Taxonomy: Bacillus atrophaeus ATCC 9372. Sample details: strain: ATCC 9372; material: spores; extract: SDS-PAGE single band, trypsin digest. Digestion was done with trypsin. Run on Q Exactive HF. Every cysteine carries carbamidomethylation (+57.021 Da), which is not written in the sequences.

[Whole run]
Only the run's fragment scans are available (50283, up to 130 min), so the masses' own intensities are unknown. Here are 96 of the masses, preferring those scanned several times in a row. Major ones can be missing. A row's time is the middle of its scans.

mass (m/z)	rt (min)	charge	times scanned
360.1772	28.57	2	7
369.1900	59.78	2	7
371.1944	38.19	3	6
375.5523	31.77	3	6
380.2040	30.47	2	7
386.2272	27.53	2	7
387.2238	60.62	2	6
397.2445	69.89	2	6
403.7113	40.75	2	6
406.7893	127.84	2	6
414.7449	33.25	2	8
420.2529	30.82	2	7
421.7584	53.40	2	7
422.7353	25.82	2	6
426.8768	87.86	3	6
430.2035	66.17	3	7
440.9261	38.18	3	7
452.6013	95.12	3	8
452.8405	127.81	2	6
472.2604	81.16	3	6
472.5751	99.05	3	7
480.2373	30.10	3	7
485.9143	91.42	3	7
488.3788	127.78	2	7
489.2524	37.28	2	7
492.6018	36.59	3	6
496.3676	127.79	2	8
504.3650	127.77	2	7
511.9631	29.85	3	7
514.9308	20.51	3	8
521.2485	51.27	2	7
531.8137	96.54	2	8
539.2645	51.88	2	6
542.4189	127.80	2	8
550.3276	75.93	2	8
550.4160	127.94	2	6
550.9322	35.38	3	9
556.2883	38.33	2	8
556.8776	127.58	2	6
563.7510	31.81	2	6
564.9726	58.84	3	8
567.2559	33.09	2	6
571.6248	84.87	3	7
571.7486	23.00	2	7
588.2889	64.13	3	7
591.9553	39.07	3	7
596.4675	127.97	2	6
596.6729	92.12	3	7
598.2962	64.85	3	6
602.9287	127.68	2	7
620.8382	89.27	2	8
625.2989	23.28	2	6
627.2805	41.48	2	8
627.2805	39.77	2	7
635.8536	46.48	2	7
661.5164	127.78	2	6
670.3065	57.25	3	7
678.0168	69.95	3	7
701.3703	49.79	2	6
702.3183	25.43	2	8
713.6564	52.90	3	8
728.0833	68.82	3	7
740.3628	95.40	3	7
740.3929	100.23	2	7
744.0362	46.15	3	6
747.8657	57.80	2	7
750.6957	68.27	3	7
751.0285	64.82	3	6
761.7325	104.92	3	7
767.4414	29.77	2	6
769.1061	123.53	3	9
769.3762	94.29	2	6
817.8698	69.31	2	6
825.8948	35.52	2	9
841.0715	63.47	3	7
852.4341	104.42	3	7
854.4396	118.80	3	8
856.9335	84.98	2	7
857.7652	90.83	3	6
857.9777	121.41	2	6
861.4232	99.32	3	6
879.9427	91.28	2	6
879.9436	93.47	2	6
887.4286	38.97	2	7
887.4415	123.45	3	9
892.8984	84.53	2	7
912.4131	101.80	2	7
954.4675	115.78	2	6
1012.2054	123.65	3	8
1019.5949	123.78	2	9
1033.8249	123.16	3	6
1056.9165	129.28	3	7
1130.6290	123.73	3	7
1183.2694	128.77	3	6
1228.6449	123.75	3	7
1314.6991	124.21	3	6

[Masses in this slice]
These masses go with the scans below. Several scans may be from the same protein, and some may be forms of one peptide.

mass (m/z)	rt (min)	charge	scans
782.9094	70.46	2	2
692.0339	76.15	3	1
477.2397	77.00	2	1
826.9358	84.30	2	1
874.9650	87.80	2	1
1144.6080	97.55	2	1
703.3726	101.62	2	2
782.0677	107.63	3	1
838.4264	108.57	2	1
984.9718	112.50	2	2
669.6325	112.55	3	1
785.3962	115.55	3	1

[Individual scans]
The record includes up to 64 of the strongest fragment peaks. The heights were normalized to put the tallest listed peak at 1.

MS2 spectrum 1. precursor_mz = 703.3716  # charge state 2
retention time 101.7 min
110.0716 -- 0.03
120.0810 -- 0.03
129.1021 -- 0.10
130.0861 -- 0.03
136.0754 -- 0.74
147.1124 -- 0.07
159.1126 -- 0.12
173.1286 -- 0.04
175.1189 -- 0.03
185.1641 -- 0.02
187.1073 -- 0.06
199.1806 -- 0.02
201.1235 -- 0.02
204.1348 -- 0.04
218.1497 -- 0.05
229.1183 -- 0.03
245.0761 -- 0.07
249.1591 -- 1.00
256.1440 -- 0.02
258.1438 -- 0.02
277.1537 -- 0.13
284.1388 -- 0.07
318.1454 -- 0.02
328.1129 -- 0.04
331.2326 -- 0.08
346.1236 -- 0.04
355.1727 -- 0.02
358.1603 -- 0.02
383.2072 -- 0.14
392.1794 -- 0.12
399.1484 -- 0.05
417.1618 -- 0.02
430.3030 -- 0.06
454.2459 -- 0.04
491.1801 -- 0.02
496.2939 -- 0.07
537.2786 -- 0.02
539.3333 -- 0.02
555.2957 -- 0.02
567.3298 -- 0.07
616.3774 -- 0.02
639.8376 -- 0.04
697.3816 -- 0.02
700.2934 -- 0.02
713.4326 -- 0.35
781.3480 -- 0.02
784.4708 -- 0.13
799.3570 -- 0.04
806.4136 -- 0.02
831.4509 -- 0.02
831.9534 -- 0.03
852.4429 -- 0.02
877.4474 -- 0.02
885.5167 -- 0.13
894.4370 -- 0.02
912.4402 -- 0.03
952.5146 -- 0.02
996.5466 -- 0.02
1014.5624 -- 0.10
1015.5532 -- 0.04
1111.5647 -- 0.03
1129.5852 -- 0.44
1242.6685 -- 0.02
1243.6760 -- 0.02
Possible sequences:
1. YIDETAPWVLAK: very high, 99%
Fragment annotation:
y1-H2O	129.10
y1-NH3	130.09
immonium Y	136.08
y1	147.11
y2-NH3	201.12
y2	218.15
internal ID	229.12
internal DE	245.08
a2	249.16
internal PW-CO	256.14
b2	277.15
internal PW	284.14
internal DET-H2O	328.11
y3	331.23
internal DET	346.12
internal APW	355.17
internal IDE	358.16
internal PWV	383.21
b3	392.18
internal DETA	417.16
y4	430.30
internal APWV	454.25
internal PWVL	496.29
internal PWVLA	567.33
y5	616.38
y6	713.43
y7	784.47
y8	885.52
y9-H2O	996.55
y9	1014.56
y10-H2O	1111.56
y10	1129.59
y11	1242.67
y11 isotope	1243.68

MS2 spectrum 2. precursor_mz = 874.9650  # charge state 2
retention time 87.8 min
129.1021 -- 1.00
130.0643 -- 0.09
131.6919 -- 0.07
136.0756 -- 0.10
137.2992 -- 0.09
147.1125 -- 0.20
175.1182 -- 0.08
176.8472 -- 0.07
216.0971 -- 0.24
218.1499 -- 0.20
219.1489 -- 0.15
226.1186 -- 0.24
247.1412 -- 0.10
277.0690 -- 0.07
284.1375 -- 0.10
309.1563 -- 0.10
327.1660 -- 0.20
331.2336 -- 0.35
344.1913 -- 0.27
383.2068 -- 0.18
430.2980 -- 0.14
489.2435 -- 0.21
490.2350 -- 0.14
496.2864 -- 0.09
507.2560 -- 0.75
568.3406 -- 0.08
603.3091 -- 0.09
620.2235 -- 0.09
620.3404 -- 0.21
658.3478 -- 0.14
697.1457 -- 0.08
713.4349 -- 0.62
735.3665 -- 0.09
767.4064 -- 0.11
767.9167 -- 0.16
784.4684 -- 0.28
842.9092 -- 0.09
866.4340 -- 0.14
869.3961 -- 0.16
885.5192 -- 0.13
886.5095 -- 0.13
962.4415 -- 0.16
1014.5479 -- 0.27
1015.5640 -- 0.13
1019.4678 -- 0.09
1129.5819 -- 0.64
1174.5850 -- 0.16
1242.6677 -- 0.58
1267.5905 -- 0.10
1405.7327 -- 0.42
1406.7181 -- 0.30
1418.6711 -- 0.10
Relative to scan 1, this peptide measures about 343.19 Da heavier. Shared peaks include that scan's y3, y4, y6, y7, y8, y9, y10 and y11. Shifted by that mass: that scan's b2 to 620.34 (b5 here), b3 to 735.37 (b6 here).
Possible sequences:
1. TNKYIDETAPWVLAK: very high, 99%
Fragment annotation:
y1-H2O	129.10
immonium Y	136.08
y1	147.11
b2	216.10
y2	218.15
internal PW	284.14
b3-NH3	327.17
y3	331.23
b3	344.19
internal PWV	383.21
y4	430.30
b4-H2O	489.24
b4-NH3	490.24
internal PWVL	496.29
b4	507.26
b5-NH3	603.31
b5	620.34
y6	713.43
b6	735.37
y13++	767.41
y7	784.47
precursor-NH3++	866.43
y8	885.52
y9	1014.55
b9-NH3	1019.47
y10	1129.58
y11	1242.67
y12	1405.73
b12	1418.67

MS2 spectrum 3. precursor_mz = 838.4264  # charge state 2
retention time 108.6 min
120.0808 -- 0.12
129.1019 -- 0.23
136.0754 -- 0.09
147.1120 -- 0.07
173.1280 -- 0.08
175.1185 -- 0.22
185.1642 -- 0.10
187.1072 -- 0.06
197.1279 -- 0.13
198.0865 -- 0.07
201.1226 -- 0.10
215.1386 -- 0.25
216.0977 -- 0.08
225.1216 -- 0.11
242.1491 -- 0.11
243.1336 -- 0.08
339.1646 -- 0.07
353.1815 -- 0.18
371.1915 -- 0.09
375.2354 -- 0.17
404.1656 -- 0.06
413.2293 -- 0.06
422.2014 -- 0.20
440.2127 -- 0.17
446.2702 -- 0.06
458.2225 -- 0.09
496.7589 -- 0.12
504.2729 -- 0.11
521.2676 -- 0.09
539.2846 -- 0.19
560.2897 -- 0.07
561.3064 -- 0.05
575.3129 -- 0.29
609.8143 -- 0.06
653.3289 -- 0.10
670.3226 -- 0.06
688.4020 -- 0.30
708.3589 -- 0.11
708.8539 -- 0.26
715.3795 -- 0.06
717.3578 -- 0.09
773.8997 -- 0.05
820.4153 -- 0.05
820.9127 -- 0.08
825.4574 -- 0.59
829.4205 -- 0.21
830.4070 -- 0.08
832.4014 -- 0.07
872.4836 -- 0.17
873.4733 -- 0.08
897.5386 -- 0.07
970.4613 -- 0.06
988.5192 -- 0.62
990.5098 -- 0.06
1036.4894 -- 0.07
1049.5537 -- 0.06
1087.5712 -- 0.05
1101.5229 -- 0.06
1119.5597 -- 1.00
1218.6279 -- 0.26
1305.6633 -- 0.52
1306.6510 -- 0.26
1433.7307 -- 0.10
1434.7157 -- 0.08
Possible sequences:
1. ELQSVMYHLAESLR: very high, 99%
Fragment annotation:
immonium Y	136.08
internal SL-CO	173.13
y1	175.12
internal SV	187.11
internal QS-H2O	198.09
internal SL	201.12
a2	215.14
internal QS	216.10
b2-H2O	225.12
internal LQ	242.15
b2	243.13
b3-H2O	353.18
b3	371.19
y3	375.24
y7++	413.23
b4-H2O	440.21
b4	458.22
y4	504.27
b5-H2O	539.28
y9++	560.29
y5	575.31
y10++	609.81
y11++	653.33
b6-H2O	670.32
y6	688.40
y12-H2O++	708.36
y12-NH3++	708.85
y12++	717.36
y13++	773.90
y7	825.46
precursor-H2O++	829.42
b8-H2O	970.46
y8	988.52
b9	1101.52
y9	1119.56
y10	1218.63
y11	1305.66
y12	1433.73

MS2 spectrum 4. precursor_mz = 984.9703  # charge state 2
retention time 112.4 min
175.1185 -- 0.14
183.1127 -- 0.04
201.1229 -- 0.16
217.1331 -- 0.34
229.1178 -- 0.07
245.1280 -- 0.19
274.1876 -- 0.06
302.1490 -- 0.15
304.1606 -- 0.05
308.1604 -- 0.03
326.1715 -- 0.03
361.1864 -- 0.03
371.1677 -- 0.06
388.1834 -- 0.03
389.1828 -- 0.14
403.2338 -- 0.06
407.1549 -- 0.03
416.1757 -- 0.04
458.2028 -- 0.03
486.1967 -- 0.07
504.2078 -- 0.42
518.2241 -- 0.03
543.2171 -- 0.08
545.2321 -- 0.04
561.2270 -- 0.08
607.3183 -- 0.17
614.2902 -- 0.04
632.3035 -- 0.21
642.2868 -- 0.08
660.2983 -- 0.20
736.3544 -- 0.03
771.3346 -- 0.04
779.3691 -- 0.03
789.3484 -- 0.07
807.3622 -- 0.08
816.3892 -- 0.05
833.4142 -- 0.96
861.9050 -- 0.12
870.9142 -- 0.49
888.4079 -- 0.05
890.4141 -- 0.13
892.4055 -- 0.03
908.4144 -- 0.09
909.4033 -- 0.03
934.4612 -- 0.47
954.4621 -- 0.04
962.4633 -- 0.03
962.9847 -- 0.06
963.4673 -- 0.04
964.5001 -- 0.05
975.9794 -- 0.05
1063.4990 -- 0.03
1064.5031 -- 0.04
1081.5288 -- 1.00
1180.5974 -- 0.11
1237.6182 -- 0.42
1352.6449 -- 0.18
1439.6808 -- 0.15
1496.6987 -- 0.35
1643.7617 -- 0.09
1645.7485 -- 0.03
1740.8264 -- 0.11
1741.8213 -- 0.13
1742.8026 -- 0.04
Possible sequences:
1. EVPFGSDGVFTPEGFVER: very high, 99%
Fragment annotation:
y1	175.12
a2	201.12
internal PF-CO	217.13
b2	229.12
internal PF	245.13
internal PFG	302.15
y2	304.16
b3-H2O	308.16
b3	326.17
internal PFGS	389.18
y3	403.23
internal FGSD	407.15
internal PFGSD	504.21
internal PFGSDG	561.23
y5	607.32
y6	736.35
b8-H2O	771.33
y7-NH3	816.39
y7	833.41
y16-H2O++	861.91
y16++	870.91
b9	888.41
y8	934.46
y9-NH3	1064.50
y9	1081.53
y10	1180.60
y11	1237.62
y12	1352.64
y13	1439.68
y14	1496.70
y15	1643.76
y16	1740.83
y16 isotope	1741.82

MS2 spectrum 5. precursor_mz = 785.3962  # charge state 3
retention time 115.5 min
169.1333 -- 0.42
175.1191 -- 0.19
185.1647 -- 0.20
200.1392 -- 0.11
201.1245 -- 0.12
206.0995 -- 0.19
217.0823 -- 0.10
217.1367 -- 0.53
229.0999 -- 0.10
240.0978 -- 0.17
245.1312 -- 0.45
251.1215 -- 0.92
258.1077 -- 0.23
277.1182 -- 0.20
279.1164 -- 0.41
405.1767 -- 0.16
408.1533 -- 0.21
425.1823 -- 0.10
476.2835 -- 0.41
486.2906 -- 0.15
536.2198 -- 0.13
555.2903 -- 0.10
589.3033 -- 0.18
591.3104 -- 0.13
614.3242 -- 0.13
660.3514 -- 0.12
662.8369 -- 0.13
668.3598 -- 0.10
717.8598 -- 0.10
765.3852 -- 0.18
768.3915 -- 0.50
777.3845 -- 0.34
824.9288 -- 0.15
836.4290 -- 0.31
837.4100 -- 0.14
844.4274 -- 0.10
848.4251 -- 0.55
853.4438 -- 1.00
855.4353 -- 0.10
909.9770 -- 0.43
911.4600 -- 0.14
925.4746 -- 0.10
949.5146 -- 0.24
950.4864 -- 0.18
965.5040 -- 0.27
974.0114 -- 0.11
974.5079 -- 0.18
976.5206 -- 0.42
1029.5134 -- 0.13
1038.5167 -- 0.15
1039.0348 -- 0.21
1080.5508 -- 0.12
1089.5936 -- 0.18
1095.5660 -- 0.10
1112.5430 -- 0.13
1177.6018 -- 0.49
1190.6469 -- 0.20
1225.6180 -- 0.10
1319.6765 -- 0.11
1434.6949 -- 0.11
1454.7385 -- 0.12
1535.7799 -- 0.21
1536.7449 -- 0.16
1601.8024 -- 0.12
Possible sequences:
1. MFEQLGITDETLKAWDSITR: very high, 99%
Fragment annotation:
y1	175.12
internal KA	200.14
internal SI	201.12
internal TD	217.08
internal EQ-H2O	240.10
a2	251.12
internal EQ	258.11
internal FE	277.12
b2	279.12
internal FEQ	405.18
b3	408.15
y4	476.28
b4	536.22
y5	591.31
y11++	660.35
y12++	717.86
y13++	768.39
y6	777.38
y14++	824.93
y15-H2O++	844.43
y7	848.43
y15++	853.44
y16++	909.98
y17-NH3++	965.50
y17++	974.01
y17++ isotope	974.51
y8	976.52
y18-H2O++	1029.51
y18++	1038.52
y9	1089.59
y10	1190.65
y11	1319.68
y12	1434.69
y13	1535.78
Likely interfering peptide: IMFPMIATVNEFR, 2+, precursor 784.90. Ions: b2 245.13, y6 765.39, y7 836.43, y8 949.51, y9 1080.55, y10 1177.60

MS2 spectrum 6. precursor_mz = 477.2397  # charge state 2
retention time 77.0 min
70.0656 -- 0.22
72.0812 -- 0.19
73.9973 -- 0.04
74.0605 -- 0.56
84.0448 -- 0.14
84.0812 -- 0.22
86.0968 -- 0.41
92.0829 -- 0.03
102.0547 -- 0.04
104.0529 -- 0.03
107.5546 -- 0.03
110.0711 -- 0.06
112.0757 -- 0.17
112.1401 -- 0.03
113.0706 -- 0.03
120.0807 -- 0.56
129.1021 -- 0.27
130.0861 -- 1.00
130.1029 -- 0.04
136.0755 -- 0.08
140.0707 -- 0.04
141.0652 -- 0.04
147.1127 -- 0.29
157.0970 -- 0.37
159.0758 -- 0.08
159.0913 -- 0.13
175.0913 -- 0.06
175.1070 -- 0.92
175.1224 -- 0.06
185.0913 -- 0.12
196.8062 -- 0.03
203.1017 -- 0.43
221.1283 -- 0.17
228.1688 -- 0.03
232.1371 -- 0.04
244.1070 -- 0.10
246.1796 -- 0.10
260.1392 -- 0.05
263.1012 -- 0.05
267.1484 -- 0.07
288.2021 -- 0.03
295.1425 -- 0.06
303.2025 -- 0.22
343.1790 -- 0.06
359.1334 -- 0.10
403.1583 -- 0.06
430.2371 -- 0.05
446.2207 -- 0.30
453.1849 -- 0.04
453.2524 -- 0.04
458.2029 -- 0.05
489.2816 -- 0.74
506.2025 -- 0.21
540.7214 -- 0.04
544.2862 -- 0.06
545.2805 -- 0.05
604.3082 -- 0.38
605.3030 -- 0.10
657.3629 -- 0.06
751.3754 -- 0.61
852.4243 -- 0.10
Possible sequences:
1. TTFDWGVK: very high, 99%
Fragment annotation:
immonium V	72.08
a1	74.06
immonium K-NH3	84.08
immonium F	120.08
y1-H2O	129.10
y1-NH3	130.09
y1	147.11
internal GV	157.10
immonium W	159.09
a2	175.11
b2-H2O	185.09
b2	203.10
y2-H2O	228.17
internal WG	244.11
y2	246.18
internal FD	263.10
y3	303.20
internal WGV	343.18
internal DWG	359.13
internal DWGV	458.20
y4	489.28
internal FDWG	506.20
y5	604.31
y6	751.38
y7	852.42

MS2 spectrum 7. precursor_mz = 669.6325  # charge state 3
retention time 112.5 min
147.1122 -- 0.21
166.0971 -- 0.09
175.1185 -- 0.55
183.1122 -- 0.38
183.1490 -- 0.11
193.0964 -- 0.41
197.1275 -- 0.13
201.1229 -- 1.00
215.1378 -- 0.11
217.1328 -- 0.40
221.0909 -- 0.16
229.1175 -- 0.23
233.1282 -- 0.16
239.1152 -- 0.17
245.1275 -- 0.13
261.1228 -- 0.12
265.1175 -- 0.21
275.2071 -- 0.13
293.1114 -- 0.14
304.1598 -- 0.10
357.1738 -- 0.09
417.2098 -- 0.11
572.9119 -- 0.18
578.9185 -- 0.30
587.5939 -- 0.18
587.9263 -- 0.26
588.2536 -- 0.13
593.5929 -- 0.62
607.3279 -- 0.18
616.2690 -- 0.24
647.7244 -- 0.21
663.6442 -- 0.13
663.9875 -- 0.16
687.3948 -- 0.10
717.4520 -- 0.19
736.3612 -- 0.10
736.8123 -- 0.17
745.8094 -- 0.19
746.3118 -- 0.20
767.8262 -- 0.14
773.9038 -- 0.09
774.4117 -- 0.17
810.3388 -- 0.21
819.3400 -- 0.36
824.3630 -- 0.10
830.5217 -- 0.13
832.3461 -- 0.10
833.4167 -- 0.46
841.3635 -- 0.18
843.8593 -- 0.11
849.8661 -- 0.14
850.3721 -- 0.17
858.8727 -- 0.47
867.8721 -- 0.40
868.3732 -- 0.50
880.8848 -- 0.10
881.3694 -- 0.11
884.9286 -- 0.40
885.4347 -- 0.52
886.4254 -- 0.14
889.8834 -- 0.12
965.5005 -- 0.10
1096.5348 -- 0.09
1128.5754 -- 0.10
Possible sequences:
1. EVPFGSDGVFTPEGFVER + a calcium ion in place of two protons (+37.947 Da) (site open): low, 40%
Fragment annotation:
y1	175.12
a2	201.12
b2	229.12
y2	304.16
y7++	417.21
y16+++	593.59
y5	607.33
y6	736.36
y14++	767.83
y15-H2O++	832.35
y7	833.42
y15++	841.36
y16-H2O++	880.88
y16-NH3++	881.37
y16++	889.88

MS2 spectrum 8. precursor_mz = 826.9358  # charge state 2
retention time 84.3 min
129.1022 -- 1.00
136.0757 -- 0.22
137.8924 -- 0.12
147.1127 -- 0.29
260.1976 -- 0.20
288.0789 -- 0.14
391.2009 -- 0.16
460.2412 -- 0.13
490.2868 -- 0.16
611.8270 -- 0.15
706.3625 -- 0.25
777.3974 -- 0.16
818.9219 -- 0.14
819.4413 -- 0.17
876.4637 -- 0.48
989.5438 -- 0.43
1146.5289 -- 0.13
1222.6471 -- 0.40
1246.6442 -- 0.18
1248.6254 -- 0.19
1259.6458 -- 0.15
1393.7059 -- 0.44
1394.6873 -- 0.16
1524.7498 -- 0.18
Possible sequences:
1. KMFEQLGITDETLK: very high, 99%
Fragment annotation:
y1-H2O	129.10
y1	147.11
y2	260.20
y4	490.29
y6	706.36
b6	777.40
y7	819.44
y8	876.46
y9	989.54
b10-NH3	1146.53
y11	1246.64
y12	1393.71
y13	1524.75

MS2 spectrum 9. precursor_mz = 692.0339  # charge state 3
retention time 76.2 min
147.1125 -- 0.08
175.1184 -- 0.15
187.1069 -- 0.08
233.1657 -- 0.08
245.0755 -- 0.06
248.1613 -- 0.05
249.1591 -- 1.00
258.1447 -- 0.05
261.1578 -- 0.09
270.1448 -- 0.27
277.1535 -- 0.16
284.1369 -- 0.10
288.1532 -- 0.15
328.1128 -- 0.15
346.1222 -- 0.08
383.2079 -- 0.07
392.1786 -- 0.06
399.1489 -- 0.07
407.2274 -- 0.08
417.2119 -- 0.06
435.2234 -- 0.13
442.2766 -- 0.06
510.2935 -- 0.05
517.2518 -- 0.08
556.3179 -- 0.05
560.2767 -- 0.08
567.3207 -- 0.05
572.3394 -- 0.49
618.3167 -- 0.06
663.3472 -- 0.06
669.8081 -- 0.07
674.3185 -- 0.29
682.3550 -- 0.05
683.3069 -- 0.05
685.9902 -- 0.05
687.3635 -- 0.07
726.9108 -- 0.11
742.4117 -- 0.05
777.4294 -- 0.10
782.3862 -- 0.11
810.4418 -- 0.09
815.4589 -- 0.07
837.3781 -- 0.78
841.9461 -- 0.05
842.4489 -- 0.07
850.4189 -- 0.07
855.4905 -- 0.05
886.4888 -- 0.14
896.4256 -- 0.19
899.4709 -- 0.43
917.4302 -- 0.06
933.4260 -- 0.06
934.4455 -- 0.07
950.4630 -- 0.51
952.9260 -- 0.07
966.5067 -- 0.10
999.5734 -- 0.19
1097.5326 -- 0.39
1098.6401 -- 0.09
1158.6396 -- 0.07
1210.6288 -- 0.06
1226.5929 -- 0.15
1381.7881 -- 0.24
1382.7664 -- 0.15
Compared with scan 1, the neutral mass is about 668.35 Da heavier. Recurring here: scan 1's b2, b3 and y1. Shifted by that mass: that scan's y2 to 886.49 (y8 here), y3 to 999.57 (y9 here), y4 to 1098.64 (y10 here), y6 to 1381.79 (y12 here).
Possible sequences:
1. YIDETAPWVLAKDPAKEK: very high, 99%
Fragment annotation:
y1	147.11
a2	249.16
y2-H2O	258.14
internal TAP	270.14
b2	277.15
internal DET-H2O	328.11
internal DET	346.12
internal PWV	383.21
b3	392.18
y5	572.34
y6	687.36
y13++	726.91
y14++	777.43
y7	815.46
y15++	841.95
y15++ isotope	842.45
y8	886.49
y16++	899.47
y9	999.57
y10	1098.64
y12	1381.79

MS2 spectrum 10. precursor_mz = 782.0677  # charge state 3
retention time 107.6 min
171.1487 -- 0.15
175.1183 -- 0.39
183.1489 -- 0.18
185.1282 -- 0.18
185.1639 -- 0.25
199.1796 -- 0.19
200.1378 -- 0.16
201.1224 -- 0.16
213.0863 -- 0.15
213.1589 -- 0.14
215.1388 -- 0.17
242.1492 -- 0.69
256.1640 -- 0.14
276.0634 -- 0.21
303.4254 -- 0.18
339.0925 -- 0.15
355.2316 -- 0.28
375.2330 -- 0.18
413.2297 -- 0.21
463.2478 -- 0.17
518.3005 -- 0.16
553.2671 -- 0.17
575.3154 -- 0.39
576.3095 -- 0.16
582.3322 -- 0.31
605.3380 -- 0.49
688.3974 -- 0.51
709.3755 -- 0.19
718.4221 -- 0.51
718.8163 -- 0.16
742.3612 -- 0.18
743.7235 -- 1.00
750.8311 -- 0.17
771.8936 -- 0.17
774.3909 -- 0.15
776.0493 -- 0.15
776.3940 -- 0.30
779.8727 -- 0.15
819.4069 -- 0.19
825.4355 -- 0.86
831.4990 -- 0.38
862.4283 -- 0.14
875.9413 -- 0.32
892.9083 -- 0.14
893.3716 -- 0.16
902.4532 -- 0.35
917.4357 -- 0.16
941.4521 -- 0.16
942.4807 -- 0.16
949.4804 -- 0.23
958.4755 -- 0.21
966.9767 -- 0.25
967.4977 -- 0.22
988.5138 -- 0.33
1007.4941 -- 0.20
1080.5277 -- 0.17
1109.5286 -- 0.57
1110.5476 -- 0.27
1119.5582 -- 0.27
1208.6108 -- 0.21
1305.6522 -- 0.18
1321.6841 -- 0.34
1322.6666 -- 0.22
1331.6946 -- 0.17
Against scan 3, this peptide measures about 668.34 Da heavier. Shared peaks include scan 3's y1, y3, y5, y6, y7++, y8, y9 and y11.
Possible sequences:
1. DPAKEKELQSVMYHLAESLR: high, 90%
Fragment annotation:
y1	175.12
b2	213.09
y3	375.23
y7++	413.23
y5	575.32
y6	688.40
y19+++	743.72
precursor-NH3+++	776.39
y16-NH3++	958.48
y8	988.51
y9	1119.56
b11-NH3	1208.61
y11	1305.65
Likely interfering peptide: GNCDFTGNFEEELILSAGSKR, 3+, precursor 782.04. Ions: y5 518.30, y6 605.34, y7 718.42, y8 831.50

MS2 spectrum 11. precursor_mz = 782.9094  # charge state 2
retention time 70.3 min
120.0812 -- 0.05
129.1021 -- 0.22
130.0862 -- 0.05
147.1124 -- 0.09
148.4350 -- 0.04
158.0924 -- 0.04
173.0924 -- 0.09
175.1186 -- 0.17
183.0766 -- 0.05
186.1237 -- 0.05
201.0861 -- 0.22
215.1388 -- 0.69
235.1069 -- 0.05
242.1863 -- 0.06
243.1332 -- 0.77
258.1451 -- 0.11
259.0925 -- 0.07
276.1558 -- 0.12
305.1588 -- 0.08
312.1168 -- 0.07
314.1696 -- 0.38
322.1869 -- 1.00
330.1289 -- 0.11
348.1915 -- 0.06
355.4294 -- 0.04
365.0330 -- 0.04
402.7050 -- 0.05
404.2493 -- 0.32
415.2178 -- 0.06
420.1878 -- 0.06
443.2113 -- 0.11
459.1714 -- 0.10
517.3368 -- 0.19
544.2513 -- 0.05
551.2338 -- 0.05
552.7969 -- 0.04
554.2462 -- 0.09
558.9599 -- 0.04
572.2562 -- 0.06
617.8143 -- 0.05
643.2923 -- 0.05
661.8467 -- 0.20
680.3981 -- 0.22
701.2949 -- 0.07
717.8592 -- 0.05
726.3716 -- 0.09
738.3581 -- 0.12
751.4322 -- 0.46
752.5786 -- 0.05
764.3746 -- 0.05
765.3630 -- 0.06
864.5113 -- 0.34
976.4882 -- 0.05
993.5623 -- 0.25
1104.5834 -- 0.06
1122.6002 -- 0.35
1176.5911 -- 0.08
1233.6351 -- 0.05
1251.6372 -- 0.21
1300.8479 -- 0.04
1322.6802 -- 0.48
Possible sequences:
1. LEAEEEIAYIKEK: very high, 99%
Fragment annotation:
y1-H2O	129.10
y1-NH3	130.09
y1	147.11
internal EA-CO	173.09
internal EA-H2O	183.08
internal EA	201.09
a2	215.14
internal AY	235.11
internal IK	242.19
b2	243.13
y2-H2O	258.15
internal EE	259.09
y2	276.16
internal EAE-H2O	312.12
b3	314.17
internal EAE	330.13
internal IAY	348.19
y3	404.25
a4	415.22
b4	443.21
internal EAEE	459.17
y4	517.34
y9-H2O++	552.80
b5-H2O	554.25
b5	572.26
y10-NH3++	617.81
y11++	661.85
y5	680.40
b6	701.29
y12-NH3++	717.86
y12++	726.37
y6	751.43
y7	864.51
y8	993.56
y9-H2O	1104.58
y9	1122.60
y10-H2O	1233.64
y10	1251.64
y11	1322.68

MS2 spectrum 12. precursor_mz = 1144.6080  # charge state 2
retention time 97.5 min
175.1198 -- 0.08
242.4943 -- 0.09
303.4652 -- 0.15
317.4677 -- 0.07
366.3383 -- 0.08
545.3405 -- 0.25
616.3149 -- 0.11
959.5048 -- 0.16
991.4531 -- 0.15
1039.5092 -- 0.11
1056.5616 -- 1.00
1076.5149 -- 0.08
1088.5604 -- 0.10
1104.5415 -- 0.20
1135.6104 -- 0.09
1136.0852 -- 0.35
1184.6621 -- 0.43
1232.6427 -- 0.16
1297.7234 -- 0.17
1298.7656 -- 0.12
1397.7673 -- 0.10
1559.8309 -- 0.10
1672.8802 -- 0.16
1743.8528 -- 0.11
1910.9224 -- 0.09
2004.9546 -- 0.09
Possible sequences:
1. KNEMINNFIKPGLEDLAVSR: high, 90%
Fragment annotation:
y1	175.12
y5	545.34
b5	616.31
y9	959.50
b8	991.45
y10	1056.56
b9	1104.54
precursor-H2O++	1135.61
precursor-NH3++	1136.09
y11	1184.66
b10	1232.64
y12	1297.72
y15	1672.88
b15	1743.85
b17-NH3	1910.92

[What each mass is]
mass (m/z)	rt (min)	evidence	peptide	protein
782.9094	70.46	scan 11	LEAEEEIAYIKEK	metG
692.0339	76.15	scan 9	YIDETAPWVLAKDPAKEK	metG
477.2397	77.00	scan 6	TTFDWGVK	metG
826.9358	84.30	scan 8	KMFEQLGITDETLK	metG
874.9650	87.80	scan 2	TNKYIDETAPWVLAK	metG
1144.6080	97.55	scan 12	KNEMINNFIKPGLEDLAVSR	metG
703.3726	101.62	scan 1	YIDETAPWVLAK	metG
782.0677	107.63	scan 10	DPAKEKELQSVMYHLAESLR	metG
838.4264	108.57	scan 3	ELQSVMYHLAESLR	metG
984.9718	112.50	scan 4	EVPFGSDGVFTPEGFVER	metG
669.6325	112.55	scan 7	EVPFGSDGVFTPEGFVER, carrying a calcium ion in place of two protons (+37.947 Da) at an undetermined site (only a guess)	metG, if the peptide is right
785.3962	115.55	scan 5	MFEQLGITDETLKAWDSITR	metG

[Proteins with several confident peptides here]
- Scans 1, 2, 3, 4, 5, 6, 8, 9, 10, 11 and 12: 11 peptides of Methionine--tRNA ligase (metG, A0ABM5M3D2). These scans cover residues 201-228, 341-358, 434-468, 484-504 and 523-535 of its 664 residues. Scan 7 may belong here too.